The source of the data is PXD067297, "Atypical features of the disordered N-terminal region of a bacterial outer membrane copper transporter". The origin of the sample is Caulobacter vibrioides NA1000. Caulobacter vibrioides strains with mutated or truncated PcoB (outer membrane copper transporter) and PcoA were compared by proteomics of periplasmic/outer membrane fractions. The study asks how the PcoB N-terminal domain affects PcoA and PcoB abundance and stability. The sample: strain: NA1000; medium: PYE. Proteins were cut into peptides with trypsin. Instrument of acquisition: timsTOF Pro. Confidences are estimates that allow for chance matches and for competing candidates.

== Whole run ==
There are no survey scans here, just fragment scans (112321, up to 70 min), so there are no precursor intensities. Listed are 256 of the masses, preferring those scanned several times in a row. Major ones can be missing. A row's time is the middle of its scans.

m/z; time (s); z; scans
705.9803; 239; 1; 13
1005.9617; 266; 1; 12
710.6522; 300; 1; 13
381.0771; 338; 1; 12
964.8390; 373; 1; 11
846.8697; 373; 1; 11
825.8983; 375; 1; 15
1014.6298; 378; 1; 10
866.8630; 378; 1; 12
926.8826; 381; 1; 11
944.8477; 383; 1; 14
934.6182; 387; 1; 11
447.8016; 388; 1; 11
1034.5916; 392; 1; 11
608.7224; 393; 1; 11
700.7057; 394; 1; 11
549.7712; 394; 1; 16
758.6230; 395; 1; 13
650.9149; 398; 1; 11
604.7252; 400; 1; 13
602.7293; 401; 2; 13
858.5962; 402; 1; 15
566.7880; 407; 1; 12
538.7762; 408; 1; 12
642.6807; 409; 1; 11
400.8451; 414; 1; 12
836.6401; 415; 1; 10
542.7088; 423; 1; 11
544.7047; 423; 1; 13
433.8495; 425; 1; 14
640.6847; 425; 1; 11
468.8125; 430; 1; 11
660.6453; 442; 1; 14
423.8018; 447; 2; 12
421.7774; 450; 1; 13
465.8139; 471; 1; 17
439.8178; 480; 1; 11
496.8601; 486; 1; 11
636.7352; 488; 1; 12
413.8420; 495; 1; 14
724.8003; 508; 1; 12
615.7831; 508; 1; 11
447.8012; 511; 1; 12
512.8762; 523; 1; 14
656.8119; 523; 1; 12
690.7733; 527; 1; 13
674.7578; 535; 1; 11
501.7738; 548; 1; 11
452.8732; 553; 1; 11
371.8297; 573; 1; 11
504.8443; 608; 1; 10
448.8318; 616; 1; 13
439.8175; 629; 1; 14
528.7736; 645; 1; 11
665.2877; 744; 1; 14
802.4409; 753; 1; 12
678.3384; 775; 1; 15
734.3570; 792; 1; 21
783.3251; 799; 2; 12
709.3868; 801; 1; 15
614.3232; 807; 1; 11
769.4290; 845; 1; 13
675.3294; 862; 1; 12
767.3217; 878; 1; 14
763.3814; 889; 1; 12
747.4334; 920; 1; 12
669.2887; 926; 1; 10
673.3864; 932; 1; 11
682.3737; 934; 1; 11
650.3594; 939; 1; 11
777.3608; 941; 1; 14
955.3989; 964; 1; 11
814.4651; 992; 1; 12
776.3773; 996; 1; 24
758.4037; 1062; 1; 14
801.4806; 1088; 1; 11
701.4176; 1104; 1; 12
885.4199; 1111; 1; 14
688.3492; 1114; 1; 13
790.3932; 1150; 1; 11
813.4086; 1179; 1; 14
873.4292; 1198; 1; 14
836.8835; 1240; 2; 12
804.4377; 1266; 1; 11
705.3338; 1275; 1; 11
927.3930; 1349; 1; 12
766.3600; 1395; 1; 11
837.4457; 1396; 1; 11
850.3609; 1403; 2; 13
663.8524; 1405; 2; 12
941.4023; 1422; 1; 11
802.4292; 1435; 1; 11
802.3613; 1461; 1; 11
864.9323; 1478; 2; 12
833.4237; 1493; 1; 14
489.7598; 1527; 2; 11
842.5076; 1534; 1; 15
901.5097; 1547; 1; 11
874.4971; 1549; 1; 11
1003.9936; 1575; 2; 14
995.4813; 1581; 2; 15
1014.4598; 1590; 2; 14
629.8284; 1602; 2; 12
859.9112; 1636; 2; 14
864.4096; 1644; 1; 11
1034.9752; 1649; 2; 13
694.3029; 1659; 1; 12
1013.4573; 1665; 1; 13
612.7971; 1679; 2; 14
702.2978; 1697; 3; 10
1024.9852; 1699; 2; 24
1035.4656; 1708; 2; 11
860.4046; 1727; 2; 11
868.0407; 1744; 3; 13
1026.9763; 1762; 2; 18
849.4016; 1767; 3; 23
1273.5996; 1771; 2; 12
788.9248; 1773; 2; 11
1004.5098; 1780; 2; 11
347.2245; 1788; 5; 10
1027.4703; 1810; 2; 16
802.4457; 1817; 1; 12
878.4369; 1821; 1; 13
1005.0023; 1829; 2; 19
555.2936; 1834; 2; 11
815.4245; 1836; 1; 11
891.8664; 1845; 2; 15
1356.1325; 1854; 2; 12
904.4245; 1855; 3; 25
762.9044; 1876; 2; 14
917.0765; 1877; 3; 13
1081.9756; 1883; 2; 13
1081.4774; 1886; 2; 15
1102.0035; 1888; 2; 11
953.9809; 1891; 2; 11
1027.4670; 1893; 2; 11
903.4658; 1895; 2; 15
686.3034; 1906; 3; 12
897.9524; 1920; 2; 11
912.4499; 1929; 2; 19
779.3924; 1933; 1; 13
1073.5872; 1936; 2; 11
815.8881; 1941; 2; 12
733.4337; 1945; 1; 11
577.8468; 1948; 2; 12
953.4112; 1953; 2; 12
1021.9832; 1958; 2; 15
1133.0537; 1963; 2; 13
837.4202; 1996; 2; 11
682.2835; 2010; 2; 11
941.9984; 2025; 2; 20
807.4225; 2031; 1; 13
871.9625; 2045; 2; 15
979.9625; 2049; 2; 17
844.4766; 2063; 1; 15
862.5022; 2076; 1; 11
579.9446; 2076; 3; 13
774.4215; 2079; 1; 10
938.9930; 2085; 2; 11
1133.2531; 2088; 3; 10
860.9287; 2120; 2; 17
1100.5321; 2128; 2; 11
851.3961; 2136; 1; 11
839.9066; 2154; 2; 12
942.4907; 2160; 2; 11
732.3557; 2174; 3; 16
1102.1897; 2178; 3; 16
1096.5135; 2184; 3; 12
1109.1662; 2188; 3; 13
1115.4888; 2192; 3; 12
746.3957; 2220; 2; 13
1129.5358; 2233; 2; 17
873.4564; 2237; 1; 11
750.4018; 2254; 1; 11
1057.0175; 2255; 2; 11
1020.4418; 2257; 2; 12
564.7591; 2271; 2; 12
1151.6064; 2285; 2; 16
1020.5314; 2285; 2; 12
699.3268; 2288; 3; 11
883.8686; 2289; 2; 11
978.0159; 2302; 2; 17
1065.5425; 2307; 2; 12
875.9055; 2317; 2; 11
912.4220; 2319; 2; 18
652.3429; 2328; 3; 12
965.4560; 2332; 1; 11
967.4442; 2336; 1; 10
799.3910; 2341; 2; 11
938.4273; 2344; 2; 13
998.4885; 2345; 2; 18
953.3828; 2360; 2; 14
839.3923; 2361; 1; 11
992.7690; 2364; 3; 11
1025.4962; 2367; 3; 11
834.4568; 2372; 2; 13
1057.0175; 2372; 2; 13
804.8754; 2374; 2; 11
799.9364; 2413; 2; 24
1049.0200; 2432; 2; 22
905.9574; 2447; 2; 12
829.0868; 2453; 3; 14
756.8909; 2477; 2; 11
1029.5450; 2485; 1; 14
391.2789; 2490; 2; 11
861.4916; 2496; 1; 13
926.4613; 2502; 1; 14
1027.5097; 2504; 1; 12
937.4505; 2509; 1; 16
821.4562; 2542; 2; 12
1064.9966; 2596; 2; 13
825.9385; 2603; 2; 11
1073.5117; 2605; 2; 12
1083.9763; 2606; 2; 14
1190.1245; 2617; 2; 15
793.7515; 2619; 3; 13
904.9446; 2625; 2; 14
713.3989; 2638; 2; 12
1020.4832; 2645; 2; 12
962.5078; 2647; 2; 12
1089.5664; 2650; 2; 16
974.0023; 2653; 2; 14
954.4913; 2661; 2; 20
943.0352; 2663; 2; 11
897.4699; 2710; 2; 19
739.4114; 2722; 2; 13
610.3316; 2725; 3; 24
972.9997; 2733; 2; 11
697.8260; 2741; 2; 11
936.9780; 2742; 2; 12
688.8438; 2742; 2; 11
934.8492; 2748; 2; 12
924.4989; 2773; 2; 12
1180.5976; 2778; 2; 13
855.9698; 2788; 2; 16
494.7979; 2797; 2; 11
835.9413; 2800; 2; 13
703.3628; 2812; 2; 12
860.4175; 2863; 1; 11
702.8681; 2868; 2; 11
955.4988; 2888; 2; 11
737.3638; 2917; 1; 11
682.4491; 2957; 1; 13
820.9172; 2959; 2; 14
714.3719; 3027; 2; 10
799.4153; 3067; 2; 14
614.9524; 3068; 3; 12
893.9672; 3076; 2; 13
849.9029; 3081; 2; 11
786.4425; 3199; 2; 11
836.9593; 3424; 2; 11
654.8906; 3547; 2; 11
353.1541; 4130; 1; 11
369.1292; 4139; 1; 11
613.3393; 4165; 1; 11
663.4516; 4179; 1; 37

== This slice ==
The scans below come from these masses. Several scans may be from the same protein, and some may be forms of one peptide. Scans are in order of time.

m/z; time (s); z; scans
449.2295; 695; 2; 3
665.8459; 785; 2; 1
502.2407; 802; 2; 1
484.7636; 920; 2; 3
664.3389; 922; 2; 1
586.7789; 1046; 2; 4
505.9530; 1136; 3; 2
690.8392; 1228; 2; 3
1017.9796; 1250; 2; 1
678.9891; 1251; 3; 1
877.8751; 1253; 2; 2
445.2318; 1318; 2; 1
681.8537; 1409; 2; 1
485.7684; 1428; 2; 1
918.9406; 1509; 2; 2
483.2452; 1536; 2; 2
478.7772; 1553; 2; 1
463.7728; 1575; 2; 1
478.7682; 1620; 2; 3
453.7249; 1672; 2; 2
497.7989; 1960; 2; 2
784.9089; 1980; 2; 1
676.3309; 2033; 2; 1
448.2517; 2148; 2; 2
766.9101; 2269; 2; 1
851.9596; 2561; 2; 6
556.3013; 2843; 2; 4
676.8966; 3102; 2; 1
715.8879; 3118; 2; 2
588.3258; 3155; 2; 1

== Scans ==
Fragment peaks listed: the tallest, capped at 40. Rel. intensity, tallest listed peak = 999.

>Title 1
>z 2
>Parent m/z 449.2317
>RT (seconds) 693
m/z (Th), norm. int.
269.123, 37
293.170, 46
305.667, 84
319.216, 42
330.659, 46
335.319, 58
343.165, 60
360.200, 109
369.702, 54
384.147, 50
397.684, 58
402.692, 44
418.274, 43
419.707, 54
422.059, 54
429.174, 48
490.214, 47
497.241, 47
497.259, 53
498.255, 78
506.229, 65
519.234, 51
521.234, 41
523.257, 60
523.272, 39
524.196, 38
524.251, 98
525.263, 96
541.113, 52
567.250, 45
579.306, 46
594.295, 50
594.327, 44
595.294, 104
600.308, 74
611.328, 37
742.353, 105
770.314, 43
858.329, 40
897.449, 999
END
Annotation:
- b5+, 523.257
- b6+, 594.295
- b3-H2O+, 293.170
- b5-NH3+, 506.229
- parent+, 897.449
Rank 1: RGPPDAER [probable]
From: Chromosome partition protein Smc (smc, B8GZ28)

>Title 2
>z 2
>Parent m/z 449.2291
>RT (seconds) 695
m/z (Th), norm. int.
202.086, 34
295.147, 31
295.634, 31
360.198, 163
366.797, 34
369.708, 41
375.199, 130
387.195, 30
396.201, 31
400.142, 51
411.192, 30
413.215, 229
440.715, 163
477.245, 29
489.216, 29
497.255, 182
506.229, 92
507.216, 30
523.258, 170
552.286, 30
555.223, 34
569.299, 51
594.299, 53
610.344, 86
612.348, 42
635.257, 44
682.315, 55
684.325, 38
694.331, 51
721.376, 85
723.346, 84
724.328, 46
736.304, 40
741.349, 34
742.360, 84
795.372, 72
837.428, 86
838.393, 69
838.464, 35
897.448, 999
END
Annotation:
- y3+, 375.199
- y6+, 684.325
- y7+, 741.349
- b5+, 523.258
- b6+, 594.299
- b7+, 723.346
- y7-NH3+, 724.328
- b5-NH3+, 506.229
- parent-NH3++, 440.715
- parent+, 897.448
Rank 1: RGPPDAER [secure]
From: Chromosome partition protein Smc (smc, B8GZ28)

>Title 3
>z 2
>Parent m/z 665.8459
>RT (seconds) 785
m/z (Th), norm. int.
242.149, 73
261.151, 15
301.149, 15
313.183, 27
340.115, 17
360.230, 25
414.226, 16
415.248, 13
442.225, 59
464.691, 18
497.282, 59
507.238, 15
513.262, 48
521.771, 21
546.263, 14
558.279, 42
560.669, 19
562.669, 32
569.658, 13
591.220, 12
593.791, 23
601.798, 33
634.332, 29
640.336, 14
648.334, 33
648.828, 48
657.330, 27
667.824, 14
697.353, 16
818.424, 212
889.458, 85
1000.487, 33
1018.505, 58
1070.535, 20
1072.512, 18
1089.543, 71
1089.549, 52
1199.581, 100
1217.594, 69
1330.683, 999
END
Annotation:
- y2+, 261.151
- y3+, 360.230
- y4+, 497.282
- y5+, 634.332
- y7+, 818.424
- y8+, 889.458
- y9+, 1018.505
- y10+, 1089.543
- y11+, 1217.594
- b2+, 242.149
- b3+, 313.183
- b4+, 442.225
- b5+, 513.262
- b7+, 697.353
- b10+, 1070.535
- y9-H2O+, 1000.487
- y10-NH3+, 1072.512
- y11-H2O+, 1199.581
- parent-NH3++, 657.330
- parent+, 1330.683
- internal-PSHHV, 558.279
Rank 1: IQAEAPSHHVNK [secure]
From: Uncharacterized protein (CCNA_00111, A0A0H3C3T1)

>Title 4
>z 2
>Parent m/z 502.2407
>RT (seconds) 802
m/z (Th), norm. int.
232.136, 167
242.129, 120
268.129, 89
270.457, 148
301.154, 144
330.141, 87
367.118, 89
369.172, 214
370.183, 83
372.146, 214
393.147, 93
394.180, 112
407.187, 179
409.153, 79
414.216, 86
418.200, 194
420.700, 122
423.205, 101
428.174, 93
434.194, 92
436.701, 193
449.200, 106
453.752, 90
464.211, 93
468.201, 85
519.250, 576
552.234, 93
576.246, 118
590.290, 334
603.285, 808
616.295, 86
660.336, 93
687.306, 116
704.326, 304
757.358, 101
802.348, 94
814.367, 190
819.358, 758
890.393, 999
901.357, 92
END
Annotation:
- y2+, 232.136
- y4+, 418.200
- y5+, 519.250
- y6+, 590.290
- y7+, 704.326
- y8+, 819.358
- y9+, 890.393
- y3-NH3+, 330.141
- y7-NH3+, 687.306
- y8-NH3+, 802.348
- y9-H2O++, 436.701
- b5-NH3+, 468.201
Rank 1: IADNATADGR [secure]
From: Outer membrane protein (CCNA_00201, A0A0H3C5D4)

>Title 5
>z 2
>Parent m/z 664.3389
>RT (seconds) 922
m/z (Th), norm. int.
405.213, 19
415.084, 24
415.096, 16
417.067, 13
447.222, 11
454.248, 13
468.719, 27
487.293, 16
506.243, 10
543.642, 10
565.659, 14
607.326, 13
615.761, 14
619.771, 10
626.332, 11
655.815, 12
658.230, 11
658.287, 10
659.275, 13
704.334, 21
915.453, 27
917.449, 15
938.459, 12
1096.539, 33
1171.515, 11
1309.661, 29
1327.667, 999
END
Annotation:
- y7+, 704.334
- b8++, 405.213
- b11+, 1096.539
- b6-NH3+, 607.326
- b9-NH3++, 447.222
- parent-NH3++, 655.815
- parent+, 1327.667
Rank 1: RAPIADNATADGR [favoured]
From: Outer membrane protein (CCNA_00201, A0A0H3C5D4), if the peptide is right

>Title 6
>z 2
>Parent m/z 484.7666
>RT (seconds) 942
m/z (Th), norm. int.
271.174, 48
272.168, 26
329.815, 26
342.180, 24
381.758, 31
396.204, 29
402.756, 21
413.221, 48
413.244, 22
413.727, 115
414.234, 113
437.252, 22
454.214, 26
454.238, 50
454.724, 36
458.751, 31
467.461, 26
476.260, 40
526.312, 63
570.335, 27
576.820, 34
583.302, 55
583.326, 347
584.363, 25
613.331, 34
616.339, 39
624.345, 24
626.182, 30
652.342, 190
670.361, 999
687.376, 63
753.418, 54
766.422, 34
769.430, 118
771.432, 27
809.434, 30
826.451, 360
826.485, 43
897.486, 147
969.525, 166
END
Annotation:
- y3+, 413.221
- y4+, 526.312
- y5+, 583.326
- y6+, 670.361
- y7+, 769.430
- y8+, 826.451
- y8++, 413.727
- y9+, 897.486
- y3-NH3+, 396.204
- y6-H2O+, 652.342
- y8-NH3+, 809.434
- parent-NH3++, 476.260
Rank 1: AAGVSGLHTR [secure]
From: Chromosome partition protein Smc (smc, B8GZ28)

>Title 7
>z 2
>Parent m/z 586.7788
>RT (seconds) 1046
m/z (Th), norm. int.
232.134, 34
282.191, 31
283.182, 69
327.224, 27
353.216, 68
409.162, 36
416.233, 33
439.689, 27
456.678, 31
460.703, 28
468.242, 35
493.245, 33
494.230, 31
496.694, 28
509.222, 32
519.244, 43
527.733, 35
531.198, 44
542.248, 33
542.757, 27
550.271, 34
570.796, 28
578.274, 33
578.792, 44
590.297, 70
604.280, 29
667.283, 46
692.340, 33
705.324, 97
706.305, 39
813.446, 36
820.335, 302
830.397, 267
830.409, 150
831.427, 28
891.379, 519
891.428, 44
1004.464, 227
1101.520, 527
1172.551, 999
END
Annotation:
- y5+, 519.244
- y6+, 590.297
- y7+, 705.324
- y8+, 820.335
- y9+, 891.379
- y10+, 1004.464
- y11+, 1101.520
- b4+, 353.216
- b5+, 468.242
- y10-NH3++, 494.230
- y11-H2O++, 542.248
- y11-NH3++, 542.757
- parent-NH3++, 578.274
- parent+, 1172.551
Rank 1: APIADN(deam)ATADGR [secure]
From: Outer membrane protein (CCNA_00201, A0A0H3C5D4)

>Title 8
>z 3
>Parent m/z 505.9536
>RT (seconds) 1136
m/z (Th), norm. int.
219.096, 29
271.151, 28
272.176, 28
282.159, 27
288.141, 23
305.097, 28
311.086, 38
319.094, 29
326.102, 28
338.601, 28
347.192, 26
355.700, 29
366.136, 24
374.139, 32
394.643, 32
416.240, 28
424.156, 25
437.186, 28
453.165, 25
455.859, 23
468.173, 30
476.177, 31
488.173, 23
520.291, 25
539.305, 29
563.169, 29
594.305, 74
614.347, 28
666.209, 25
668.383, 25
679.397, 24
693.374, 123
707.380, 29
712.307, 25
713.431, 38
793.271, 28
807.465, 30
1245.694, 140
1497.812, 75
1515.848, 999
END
Annotation:
- y6++, 355.700
- y11+, 1245.694
- b2+, 271.151
- b5+, 594.305
- b6+, 707.380
- y4-NH3+, 539.305
- y6-NH3+, 693.374
- y6-NH3++, 347.192
- y11-H2O++, 614.347
- parent+, 1515.848
Rank 1: NRPPEIVPGRPQR [favoured]
From: Uncharacterized protein (CCNA_00111, A0A0H3C3T1), if the peptide is right

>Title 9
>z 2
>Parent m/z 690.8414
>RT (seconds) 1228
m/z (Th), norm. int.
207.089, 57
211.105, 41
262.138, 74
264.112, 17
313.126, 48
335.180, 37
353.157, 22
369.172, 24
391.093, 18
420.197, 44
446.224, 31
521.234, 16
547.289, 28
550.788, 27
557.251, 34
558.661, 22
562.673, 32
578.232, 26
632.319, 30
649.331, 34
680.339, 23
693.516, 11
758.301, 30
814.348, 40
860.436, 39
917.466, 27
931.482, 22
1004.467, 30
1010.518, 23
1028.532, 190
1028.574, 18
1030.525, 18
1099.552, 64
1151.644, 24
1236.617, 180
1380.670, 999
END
Annotation:
- y2+, 262.138
- y4+, 446.224
- y6+, 632.319
- y8+, 860.436
- y9+, 931.482
- y10+, 1028.532
- y11+, 1099.552
- y12+, 1236.617
- b4+, 353.157
- y10-H2O+, 1010.518
- b3-H2O+, 264.112
- b11-H2O+, 1004.467
- parent+, 1380.670
Rank 1: SGHAPALDSVSPDK [secure]
From: Chromosome partition protein Smc (smc, B8GZ28)

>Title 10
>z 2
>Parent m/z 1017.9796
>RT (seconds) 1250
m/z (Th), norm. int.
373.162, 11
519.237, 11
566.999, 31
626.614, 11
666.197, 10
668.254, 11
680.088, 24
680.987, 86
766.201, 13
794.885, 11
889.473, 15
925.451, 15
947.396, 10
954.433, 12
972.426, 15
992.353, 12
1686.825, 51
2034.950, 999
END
Annotation:
- y8+, 889.473
- y14++, 794.885
- parent+, 2034.950
Rank 1: GEYPEEIQAEAPSHHVNK [uncertain]
From: Uncharacterized protein (CCNA_00111, A0A0H3C3T1), if the peptide is right

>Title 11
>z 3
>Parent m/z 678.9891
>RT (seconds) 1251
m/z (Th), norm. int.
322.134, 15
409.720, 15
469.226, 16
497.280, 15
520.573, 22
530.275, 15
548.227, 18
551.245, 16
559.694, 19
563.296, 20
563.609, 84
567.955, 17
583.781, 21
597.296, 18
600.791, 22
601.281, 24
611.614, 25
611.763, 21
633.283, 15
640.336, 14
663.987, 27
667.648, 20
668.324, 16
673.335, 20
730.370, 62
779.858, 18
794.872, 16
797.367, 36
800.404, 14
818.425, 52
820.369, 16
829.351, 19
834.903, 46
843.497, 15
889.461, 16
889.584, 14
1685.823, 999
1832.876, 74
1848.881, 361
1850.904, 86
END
Against scan 3, this peptide measures about 704.27 Da heavier. Recurring here: that scan's y4+, y7+ and y8+.
Annotation:
- y4+, 497.280
- y7+, 818.425
- y7++, 409.720
- y8+, 889.461
- y13++, 730.370
- y15+, 1685.823
- y16+, 1848.881
- y11-NH3++, 600.791
- y15-NH3++, 834.903
- internal-PEEI, 469.226
- internal-PEEIQA, 668.324
Rank 1: GEYPEEIQAEAPSHHVNK [probable]
From: Uncharacterized protein (CCNA_00111, A0A0H3C3T1)

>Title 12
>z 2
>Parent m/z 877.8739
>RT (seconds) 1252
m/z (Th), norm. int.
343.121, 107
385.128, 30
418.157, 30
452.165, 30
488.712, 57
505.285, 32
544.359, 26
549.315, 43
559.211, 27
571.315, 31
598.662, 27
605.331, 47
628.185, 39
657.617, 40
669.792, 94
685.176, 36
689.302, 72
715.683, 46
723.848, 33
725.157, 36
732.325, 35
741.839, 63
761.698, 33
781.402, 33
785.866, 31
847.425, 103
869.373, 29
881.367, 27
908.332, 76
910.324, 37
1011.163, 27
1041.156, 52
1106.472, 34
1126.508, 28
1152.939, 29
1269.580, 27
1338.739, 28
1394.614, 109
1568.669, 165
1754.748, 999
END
Annotation:
- y5+, 605.331
- y7+, 847.425
- y12+, 1394.614
- y14+, 1568.669
- b5+, 418.157
- b9+, 908.332
- y12-NH3++, 689.302
- y13-H2O++, 732.325
- b4-H2O+, 343.121
- parent-NH3++, 869.373
- parent+, 1754.748
Rank 1: ADSSGPDDYNQTLSER [favoured]
From: Outer membrane protein (CCNA_00201, A0A0H3C5D4), if the peptide is right

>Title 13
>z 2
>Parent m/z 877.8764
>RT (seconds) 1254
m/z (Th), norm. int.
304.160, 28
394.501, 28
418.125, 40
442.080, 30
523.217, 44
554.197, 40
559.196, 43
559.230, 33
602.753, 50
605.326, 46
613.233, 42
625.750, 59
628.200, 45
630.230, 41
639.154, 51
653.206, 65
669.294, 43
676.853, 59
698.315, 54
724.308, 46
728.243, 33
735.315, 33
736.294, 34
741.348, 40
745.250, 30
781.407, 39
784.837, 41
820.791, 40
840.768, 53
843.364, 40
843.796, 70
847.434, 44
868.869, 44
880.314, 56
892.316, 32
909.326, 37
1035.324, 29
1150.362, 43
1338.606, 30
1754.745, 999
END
Annotation:
- y2+, 304.160
- y5+, 605.326
- y7+, 847.434
- y11++, 669.294
- y14++, 784.837
- b7+, 630.230
- b8+, 745.250
- parent-H2O++, 868.869
Rank 1: ADSSGPDDYNQTLSER [probable]
From: Outer membrane protein (CCNA_00201, A0A0H3C5D4)

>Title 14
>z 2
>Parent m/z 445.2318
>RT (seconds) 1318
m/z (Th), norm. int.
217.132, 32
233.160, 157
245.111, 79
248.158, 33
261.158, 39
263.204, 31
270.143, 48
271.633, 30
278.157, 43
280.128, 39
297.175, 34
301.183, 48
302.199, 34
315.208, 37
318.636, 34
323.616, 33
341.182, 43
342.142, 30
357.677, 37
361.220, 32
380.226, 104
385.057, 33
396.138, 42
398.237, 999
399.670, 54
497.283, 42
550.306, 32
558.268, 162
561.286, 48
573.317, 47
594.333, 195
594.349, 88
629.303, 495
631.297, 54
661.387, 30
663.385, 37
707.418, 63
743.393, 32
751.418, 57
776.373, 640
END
Annotation:
- y3+, 301.183
- y4+, 398.237
- y5+, 558.268
- y6+, 629.303
- y7+, 776.373
- b2+, 261.158
- y4-H2O+, 380.226
Rank 1: IFAC(cam)PPGK [secure]
From: Chromosome partition protein Smc (smc, B8GZ28)

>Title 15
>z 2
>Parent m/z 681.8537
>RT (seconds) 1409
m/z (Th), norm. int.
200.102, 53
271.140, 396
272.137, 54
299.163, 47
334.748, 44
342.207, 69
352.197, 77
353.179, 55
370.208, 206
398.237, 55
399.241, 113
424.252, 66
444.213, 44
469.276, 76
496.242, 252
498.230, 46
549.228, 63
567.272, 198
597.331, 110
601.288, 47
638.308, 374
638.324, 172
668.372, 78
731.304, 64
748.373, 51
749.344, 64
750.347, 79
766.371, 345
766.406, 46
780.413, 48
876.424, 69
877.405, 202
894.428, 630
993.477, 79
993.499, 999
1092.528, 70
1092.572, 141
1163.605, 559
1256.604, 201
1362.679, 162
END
Annotation:
- y4+, 496.242
- y5+, 567.272
- y6+, 638.308
- y7+, 766.371
- y8+, 894.428
- y9+, 993.499
- y10+, 1092.572
- y11+, 1163.605
- b2+, 200.102
- b3+, 271.140
- b4+, 370.208
- b5+, 469.276
- b6+, 597.331
- y7-NH3+, 749.344
- y8-H2O+, 876.424
- y8-NH3+, 877.405
- b4-H2O+, 352.197
- b4-NH3+, 353.179
- internal-QAVV, 398.237
Rank 1: AQAVVQQAADYAK [secure]
From: OmpA-like domain-containing protein (CA606_19220, A0A290MRB0)

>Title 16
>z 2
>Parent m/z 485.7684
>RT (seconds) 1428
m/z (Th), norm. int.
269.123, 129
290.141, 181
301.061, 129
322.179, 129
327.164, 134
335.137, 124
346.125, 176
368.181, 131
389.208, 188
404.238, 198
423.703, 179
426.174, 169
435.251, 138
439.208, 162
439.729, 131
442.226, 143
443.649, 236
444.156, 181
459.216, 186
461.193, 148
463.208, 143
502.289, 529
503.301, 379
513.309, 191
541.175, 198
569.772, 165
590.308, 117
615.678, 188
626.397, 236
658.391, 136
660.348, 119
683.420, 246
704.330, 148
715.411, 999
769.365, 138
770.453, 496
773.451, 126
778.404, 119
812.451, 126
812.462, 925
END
Annotation:
- y2+, 290.141
- y3+, 389.208
- y4+, 502.289
- y6+, 658.391
- y7+, 715.411
- y8+, 812.462
- y9++, 435.251
- b9-H2O+, 778.404
- internal-GPGG, 269.123
Rank 1: TGPGGVLVDR [secure]
From: Outer membrane protein (CCNA_00201, A0A0H3C5D4)

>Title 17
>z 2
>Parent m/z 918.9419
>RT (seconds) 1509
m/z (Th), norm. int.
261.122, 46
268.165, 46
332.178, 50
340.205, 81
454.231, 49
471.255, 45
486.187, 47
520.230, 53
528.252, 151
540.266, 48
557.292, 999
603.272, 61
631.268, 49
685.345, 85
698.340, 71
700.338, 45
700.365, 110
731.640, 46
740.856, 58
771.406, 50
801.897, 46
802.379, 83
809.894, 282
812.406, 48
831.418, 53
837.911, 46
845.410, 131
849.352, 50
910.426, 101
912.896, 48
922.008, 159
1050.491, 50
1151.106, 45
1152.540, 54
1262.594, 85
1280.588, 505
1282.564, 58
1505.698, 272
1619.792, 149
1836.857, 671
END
Annotation:
- y3+, 332.178
- y5+, 557.292
- y6+, 685.345
- b11++, 520.230
- b12+, 1152.540
- b13+, 1280.588
- b15+, 1505.698
- b16++, 809.894
- b17++, 845.410
- y5-NH3+, 540.266
- y16-NH3+, 1619.792
- b13-H2O+, 1262.594
- parent-NH3++, 910.426
- internal-DLQP, 454.231
Rank 1: EAHAAAQTSGDLQPQLAE [probable]
From: Chromosome partition protein Smc (smc, B8GZ28)

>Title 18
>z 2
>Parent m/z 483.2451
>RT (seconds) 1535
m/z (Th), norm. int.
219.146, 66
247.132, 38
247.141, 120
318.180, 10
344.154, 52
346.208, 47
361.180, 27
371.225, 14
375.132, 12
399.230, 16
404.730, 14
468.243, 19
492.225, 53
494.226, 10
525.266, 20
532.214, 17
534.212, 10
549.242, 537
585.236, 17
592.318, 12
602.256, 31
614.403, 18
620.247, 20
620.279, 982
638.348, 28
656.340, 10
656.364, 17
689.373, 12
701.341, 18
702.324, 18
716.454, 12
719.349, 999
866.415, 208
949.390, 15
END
Annotation:
- y3+, 361.180
- y4+, 492.225
- y5+, 549.242
- y6+, 620.279
- y7+, 719.349
- y8+, 866.415
- b2+, 247.141
- b3+, 346.208
- y3-NH3+, 344.154
- y5-NH3+, 532.214
- y7-H2O+, 701.341
- y7-NH3+, 702.324
- b4-H2O+, 399.230
- a2+, 219.146
- internal-FVA, 318.180
- internal-GMGE, 375.132
Rank 1: VFVAGMGER [secure]
From: Outer membrane protein (CCNA_00201, A0A0H3C5D4)

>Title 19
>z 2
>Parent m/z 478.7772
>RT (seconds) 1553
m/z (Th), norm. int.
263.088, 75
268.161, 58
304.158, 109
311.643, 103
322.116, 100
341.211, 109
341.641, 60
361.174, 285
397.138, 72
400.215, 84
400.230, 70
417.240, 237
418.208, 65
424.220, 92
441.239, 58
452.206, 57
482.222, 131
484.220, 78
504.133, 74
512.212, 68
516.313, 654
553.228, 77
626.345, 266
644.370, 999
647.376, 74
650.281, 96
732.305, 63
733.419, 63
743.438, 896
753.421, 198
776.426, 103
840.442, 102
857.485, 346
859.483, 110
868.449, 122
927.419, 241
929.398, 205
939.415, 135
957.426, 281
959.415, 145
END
Annotation:
- y2+, 304.158
- y3+, 417.240
- y4+, 516.313
- y5+, 644.370
- y6+, 743.438
- y7+, 857.485
- b4+, 441.239
- y3-NH3+, 400.215
- y7-NH3+, 840.442
- b4-NH3+, 424.220
Rank 1: VNVQVLER [secure]
From: YicC-family protein (CCNA_01752, A0A0H3C858)

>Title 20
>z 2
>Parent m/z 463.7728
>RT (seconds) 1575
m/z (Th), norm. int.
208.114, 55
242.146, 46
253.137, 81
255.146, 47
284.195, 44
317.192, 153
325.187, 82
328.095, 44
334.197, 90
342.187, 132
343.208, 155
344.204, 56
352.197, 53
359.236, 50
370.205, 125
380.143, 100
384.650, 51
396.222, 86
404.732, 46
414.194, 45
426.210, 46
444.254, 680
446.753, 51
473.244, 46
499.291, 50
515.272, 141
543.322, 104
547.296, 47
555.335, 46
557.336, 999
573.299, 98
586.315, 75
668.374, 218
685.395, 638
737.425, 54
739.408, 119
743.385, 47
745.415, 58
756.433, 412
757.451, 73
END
Annotation:
- y3+, 343.208
- y4+, 444.254
- y5+, 557.336
- y6+, 685.395
- y7+, 756.433
- b3+, 242.146
- b4+, 370.205
- y2-NH3+, 255.146
- y6-NH3+, 668.374
- y6-H2O++, 334.197
- y7-NH3+, 739.408
- b4-H2O+, 352.197
Rank 1: GLAQLTAPR [secure]
From: Chromosome partition protein Smc (smc, B8GZ28)

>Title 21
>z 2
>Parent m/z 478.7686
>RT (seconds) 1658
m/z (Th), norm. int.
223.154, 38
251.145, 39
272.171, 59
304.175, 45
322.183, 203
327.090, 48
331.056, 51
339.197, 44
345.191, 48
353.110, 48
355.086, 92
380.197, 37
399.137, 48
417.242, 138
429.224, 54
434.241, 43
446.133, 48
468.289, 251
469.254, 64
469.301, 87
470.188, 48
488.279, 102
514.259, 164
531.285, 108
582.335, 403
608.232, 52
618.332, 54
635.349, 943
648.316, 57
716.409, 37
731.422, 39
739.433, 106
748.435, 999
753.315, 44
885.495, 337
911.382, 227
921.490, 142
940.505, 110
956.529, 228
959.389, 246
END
Annotation:
- y3+, 417.242
- y4+, 488.279
- y5+, 635.349
- y6+, 748.435
- y7+, 885.495
- b3+, 322.183
- b4+, 469.254
- y5-NH3+, 618.332
- y6-NH3+, 731.422
- y7-H2O++, 434.241
- b3-H2O+, 304.175
- parent+, 956.529
Rank 1: AHLFALER [secure]
From: Chromosome partition protein Smc (smc, B8GZ28)

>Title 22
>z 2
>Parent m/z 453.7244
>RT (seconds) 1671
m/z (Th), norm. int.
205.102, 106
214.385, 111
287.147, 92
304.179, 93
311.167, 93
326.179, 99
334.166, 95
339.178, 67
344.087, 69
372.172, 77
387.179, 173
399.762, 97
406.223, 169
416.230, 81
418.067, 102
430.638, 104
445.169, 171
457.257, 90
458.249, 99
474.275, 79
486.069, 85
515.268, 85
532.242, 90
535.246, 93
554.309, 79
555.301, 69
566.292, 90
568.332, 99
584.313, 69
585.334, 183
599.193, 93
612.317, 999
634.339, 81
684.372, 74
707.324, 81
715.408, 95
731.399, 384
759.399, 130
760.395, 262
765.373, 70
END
Annotation:
- b2+, 304.179
- b4+, 458.249
- b5+, 555.301
- b6+, 612.317
- b7+, 759.399
- b2-NH3+, 287.147
- a7+, 731.399
Rank 1: FRGPPGFE [probable]
From: YicC-family protein (CCNA_01752, A0A0H3C858)

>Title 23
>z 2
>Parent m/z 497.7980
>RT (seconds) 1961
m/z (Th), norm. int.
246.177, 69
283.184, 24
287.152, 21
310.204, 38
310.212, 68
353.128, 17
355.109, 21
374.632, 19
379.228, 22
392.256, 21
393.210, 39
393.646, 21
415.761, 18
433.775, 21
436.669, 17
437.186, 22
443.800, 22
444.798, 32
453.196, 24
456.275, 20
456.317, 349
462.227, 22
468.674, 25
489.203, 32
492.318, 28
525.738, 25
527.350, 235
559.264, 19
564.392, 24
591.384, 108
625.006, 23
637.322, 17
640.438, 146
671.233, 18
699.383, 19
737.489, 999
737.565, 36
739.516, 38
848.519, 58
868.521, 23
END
Annotation:
- y2+, 246.177
- y4+, 456.317
- y5+, 527.350
- y6+, 640.438
- y7+, 737.489
- y8++, 433.775
- y8-H2O+, 848.519
- internal-PLV, 310.212
- internal-PLAPL, 492.318
- internal-PLAPLV, 591.384
Rank 1: GAEPLAPLVK [secure]
From: Chromosome partition protein Smc (smc, B8GZ28)

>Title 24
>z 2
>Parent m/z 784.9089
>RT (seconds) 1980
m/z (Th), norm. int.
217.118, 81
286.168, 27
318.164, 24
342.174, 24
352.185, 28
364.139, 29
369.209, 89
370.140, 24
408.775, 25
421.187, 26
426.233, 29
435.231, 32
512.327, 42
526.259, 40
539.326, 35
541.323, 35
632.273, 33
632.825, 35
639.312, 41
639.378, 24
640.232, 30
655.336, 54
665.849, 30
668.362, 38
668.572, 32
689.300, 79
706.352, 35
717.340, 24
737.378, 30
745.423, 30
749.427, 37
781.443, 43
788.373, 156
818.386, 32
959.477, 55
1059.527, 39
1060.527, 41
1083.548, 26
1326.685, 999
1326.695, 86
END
Annotation:
- y4+, 421.187
- y7+, 689.300
- y8+, 788.373
- y11+, 1059.527
- y14+, 1326.685
- b7+, 668.362
- b8+, 781.443
- y14-NH3++, 655.336
- internal-PGLTG, 426.233
- y11+ isotope, 1060.527
Rank 1: IEPGLTGIVGPNGC(cam)GK [probable]
From: Chromosome partition protein Smc (smc, B8GZ28)

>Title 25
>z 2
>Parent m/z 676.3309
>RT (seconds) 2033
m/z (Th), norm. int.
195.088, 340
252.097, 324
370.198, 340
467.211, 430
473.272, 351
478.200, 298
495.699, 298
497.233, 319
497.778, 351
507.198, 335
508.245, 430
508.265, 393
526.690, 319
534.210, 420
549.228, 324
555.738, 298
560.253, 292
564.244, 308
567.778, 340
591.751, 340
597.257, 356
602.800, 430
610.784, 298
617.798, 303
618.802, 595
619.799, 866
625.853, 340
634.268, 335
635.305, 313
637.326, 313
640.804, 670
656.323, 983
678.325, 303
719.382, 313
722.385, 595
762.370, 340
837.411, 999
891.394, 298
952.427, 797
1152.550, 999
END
Annotation:
- y4+, 508.245
- y6+, 722.385
- y7+, 837.411
- y8+, 952.427
- y10+, 1152.550
- y11++, 640.804
- b11++, 602.800
- y10-H2O++, 567.778
- b5-H2O+, 497.233
Rank 1: AQSLDDTIGRFE [secure]
From: Chromosome partition protein Smc (smc, B8GZ28)

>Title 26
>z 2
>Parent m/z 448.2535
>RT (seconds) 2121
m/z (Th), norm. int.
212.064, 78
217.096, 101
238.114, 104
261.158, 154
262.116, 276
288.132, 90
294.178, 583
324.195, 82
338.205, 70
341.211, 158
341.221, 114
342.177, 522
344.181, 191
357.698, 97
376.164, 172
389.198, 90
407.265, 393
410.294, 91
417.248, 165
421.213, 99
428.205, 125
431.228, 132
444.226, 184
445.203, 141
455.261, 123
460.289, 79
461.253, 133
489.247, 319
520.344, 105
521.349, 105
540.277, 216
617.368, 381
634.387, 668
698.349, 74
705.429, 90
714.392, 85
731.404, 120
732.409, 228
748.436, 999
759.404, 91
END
Annotation:
- y2+, 294.178
- y3+, 407.265
- y4+, 520.344
- y5+, 634.387
- y6+, 748.436
- b2+, 262.116
- b3+, 376.164
- b4+, 489.247
- y5-NH3+, 617.368
- y6-NH3+, 731.404
- internal-IF, 261.158
- internal-NNL, 342.177
- internal-NNLI, 455.261
Rank 1: FNNLIFK [secure]
From: Uncharacterized protein (CCNA_00111, A0A0H3C3T1)

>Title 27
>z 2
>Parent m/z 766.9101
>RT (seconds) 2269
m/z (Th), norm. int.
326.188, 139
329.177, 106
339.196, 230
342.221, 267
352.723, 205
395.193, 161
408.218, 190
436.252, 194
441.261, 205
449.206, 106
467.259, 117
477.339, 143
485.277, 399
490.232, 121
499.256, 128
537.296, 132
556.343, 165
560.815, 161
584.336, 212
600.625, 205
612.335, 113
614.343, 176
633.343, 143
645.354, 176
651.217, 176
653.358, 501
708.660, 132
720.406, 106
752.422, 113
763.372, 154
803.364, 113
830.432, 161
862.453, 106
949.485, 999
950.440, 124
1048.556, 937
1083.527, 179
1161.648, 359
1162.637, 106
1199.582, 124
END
Annotation:
- y7+, 763.372
- y8+, 862.453
- y9+, 949.485
- y10+, 1048.556
- y11+, 1161.648
- y12++, 645.354
- b5+, 485.277
- b6+, 584.336
- y3-H2O+, 329.177
- b5-H2O+, 467.259
- b7-H2O+, 653.358
- b8-H2O+, 752.422
- a6+, 556.343
Rank 1: GVSQLVSVDLSTAEK [probable]
From: Chromosome partition protein Smc (smc, B8GZ28)

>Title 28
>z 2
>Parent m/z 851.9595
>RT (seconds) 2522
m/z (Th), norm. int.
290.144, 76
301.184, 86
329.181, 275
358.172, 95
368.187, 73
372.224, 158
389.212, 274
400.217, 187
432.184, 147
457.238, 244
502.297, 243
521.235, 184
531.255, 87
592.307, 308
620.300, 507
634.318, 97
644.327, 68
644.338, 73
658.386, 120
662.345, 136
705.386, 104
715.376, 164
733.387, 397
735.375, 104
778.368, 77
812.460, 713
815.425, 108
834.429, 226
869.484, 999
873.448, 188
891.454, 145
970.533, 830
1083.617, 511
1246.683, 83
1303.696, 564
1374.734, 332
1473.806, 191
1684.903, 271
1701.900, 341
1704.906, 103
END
Relative to scan 16, the neutral mass is about 732.38 Da heavier. The peaks in common include scan 16's y2+, y3+, y4+, y6+ and y8+.
Annotation:
- y2+, 290.144
- y3+, 389.212
- y4+, 502.297
- y6+, 658.386
- y8+, 812.460
- y9+, 869.484
- y10+, 970.533
- y11+, 1083.617
- y12+, 1246.683
- y13+, 1303.696
- y14+, 1374.734
- y15+, 1473.806
- b4+, 329.181
- b5+, 400.217
- b6+, 457.238
- b7+, 620.300
- b8+, 733.387
- b9+, 834.429
- b10+, 891.454
- b8-H2O+, 715.376
- b10-H2O+, 873.448
- a4+, 301.184
- a5+, 372.224
- a7+, 592.307
- a8+, 705.386
Rank 1: ASAVAGYLTGPGGVLVDR [secure]
From: Outer membrane protein (CCNA_00201, A0A0H3C5D4)

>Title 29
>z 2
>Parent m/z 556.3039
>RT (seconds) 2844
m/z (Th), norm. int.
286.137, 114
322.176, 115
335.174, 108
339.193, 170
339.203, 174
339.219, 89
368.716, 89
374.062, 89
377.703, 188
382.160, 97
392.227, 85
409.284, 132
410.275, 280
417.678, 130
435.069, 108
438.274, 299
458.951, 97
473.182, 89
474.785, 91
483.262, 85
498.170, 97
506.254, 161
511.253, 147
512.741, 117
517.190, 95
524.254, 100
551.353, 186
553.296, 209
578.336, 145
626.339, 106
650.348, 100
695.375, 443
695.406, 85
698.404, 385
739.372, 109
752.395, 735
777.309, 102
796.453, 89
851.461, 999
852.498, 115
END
Annotation:
- y7+, 698.404
- b3+, 286.137
- b5+, 511.253
- b7+, 695.375
- b8+, 752.395
- b9+, 851.461
- internal-IQP, 339.203
- internal-PLAGV, 438.274
- internal-PLAGVI, 551.353
Rank 1: DGIQPLAGVIE [secure]
From: Uncharacterized protein (CCNA_00111, A0A0H3C3T1)

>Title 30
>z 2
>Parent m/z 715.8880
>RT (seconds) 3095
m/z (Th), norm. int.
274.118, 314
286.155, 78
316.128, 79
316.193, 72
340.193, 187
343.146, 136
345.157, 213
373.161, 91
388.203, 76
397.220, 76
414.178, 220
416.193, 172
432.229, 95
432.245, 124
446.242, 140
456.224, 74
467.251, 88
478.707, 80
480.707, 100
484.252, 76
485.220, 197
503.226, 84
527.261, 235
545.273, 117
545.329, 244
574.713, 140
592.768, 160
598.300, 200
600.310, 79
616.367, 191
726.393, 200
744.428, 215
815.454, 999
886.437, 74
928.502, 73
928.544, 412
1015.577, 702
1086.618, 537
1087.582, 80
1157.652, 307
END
Annotation:
- y4+, 432.245
- y5+, 545.329
- y6+, 616.367
- y7+, 744.428
- y8+, 815.454
- y9+, 928.544
- y10+, 1015.577
- y11+, 1086.618
- y12+, 1157.652
- b3+, 274.118
- b4+, 345.157
- b5+, 416.193
- b6+, 503.226
- b10+, 886.437
- b6-H2O+, 485.220
- b7-H2O+, 598.300
- a5+, 388.203
Rank 1: AAMAASIAQALDGLK [secure]
From: YicC-family protein (CCNA_01752, A0A0H3C858)

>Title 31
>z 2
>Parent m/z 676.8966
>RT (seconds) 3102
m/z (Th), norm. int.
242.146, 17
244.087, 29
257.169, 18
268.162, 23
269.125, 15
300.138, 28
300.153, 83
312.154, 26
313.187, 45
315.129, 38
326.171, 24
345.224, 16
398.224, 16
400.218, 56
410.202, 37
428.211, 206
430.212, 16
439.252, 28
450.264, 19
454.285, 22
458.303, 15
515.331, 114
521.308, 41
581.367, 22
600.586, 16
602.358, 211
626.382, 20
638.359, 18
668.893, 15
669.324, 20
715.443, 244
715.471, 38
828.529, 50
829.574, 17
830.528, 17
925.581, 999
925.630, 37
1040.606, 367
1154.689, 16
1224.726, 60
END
Annotation:
- y3+, 345.224
- y4+, 458.303
- y5+, 515.331
- y6+, 602.358
- y7+, 715.443
- y8+, 828.529
- y9+, 925.581
- y10+, 1040.606
- y12+, 1224.726
- b4+, 313.187
- b5+, 428.211
- b7+, 638.359
- y9-H2O++, 454.285
- b5-H2O+, 410.202
- a5+, 400.218
- internal-ALD, 300.153
- internal-LDP, 326.171
- internal-LDPI, 439.252
- internal-PILSGL, 581.367
Rank 1: GAALDPILSGLVAR [secure]
From: YicC-family protein (CCNA_01752, A0A0H3C858)

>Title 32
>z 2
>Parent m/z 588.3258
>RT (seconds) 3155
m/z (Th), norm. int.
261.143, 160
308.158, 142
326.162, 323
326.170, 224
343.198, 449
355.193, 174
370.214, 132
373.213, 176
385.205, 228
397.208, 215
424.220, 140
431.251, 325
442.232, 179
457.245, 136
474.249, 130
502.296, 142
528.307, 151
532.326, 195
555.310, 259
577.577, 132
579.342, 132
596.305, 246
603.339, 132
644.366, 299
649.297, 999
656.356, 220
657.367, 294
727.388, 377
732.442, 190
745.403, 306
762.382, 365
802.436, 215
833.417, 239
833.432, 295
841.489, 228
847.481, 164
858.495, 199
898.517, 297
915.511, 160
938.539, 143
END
Annotation:
- y2+, 261.143
- y4+, 431.251
- y5+, 502.296
- y6+, 603.339
- b4+, 373.213
- b8+, 745.403
- b9+, 858.495
- b10+, 915.511
- b4-H2O+, 355.193
- b5-H2O+, 442.232
- b6-H2O+, 555.310
- b7-H2O+, 656.356
- b8-H2O+, 727.388
- internal-TAIG, 343.198
Rank 1: SALTSLTAIGLE [secure]
From: YicC-family protein (CCNA_01752, A0A0H3C858)

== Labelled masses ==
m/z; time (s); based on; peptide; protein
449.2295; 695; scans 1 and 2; RGPPDAER; smc
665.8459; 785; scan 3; IQAEAPSHHVNK; Uncharacterized protein (A0A0H3C3T1)
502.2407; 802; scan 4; IADNATADGR; Outer membrane protein (A0A0H3C5D4)
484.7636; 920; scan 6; AAGVSGLHTR; smc
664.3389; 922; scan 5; RAPIADNATADGR (uncertain); Outer membrane protein (A0A0H3C5D4), if the peptide is right
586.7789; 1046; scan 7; APIADN(deam)ATADGR; Outer membrane protein (A0A0H3C5D4)
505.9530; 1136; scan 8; NRPPEIVPGRPQR (uncertain); Uncharacterized protein (A0A0H3C3T1), if the peptide is right
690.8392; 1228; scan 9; SGHAPALDSVSPDK; smc
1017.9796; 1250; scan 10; GEYPEEIQAEAPSHHVNK (uncertain); Uncharacterized protein (A0A0H3C3T1), if the peptide is right
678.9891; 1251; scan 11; GEYPEEIQAEAPSHHVNK; Uncharacterized protein (A0A0H3C3T1)
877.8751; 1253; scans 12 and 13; ADSSGPDDYNQTLSER; Outer membrane protein (A0A0H3C5D4)
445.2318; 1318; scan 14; IFAC(cam)PPGK; smc
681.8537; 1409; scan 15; AQAVVQQAADYAK; OmpA-like domain-containing protein (A0A290MRB0)
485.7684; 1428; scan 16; TGPGGVLVDR; Outer membrane protein (A0A0H3C5D4)
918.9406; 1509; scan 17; EAHAAAQTSGDLQPQLAE; smc
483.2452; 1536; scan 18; VFVAGMGER; Outer membrane protein (A0A0H3C5D4)
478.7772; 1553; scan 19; VNVQVLER; YicC-family protein (A0A0H3C858)
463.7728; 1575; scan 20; GLAQLTAPR; smc
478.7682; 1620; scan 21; AHLFALER; smc
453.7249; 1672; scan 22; FRGPPGFE; YicC-family protein (A0A0H3C858)
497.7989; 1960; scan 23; GAEPLAPLVK; smc
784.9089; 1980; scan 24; IEPGLTGIVGPNGC(cam)GK; smc
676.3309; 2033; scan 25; AQSLDDTIGRFE; smc
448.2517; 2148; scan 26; FNNLIFK; Uncharacterized protein (A0A0H3C3T1)
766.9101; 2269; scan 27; GVSQLVSVDLSTAEK; smc
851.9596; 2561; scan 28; ASAVAGYLTGPGGVLVDR; Outer membrane protein (A0A0H3C5D4)
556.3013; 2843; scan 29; DGIQPLAGVIE; Uncharacterized protein (A0A0H3C3T1)
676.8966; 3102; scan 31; GAALDPILSGLVAR; YicC-family protein (A0A0H3C858)
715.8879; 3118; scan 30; AAMAASIAQALDGLK; YicC-family protein (A0A0H3C858)
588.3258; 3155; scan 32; SALTSLTAIGLE; YicC-family protein (A0A0H3C858)

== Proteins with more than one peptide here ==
- Scans 1, 2, 6, 9, 14, 17, 20, 21, 23, 24, 25 and 27: 11 peptides of Chromosome partition protein Smc (smc, B8GZ28). These scans cover residues 22-37, 167-176, 495-503, 506-519, 558-567, 673-680, 703-714, 729-746, 929-936, 1032-1039 and 1129-1143 of its 1147 residues.
- Scans 3, 11, 26 and 29: 4 peptides of Uncharacterized protein (CCNA_00111, A0A0H3C3T1). These scans cover residues 119-129, 198-204 and 221-238 of its 248 residues. Scans 8 and 10 may belong here too.
- Scans 4, 7, 13, 16, 18 and 28: 6 peptides of Outer membrane protein (CCNA_00201, A0A0H3C5D4). These scans cover residues 157-172 and 174-212 of its 226 residues. Scans 5 and 12 may belong here too.
- Scans 19, 22, 30, 31 and 32: 5 peptides of YicC-family protein (CCNA_01752, A0A0H3C858). These scans cover residues 37-44, 80-87, 133-147, 154-167 and 266-277 of its 293 residues.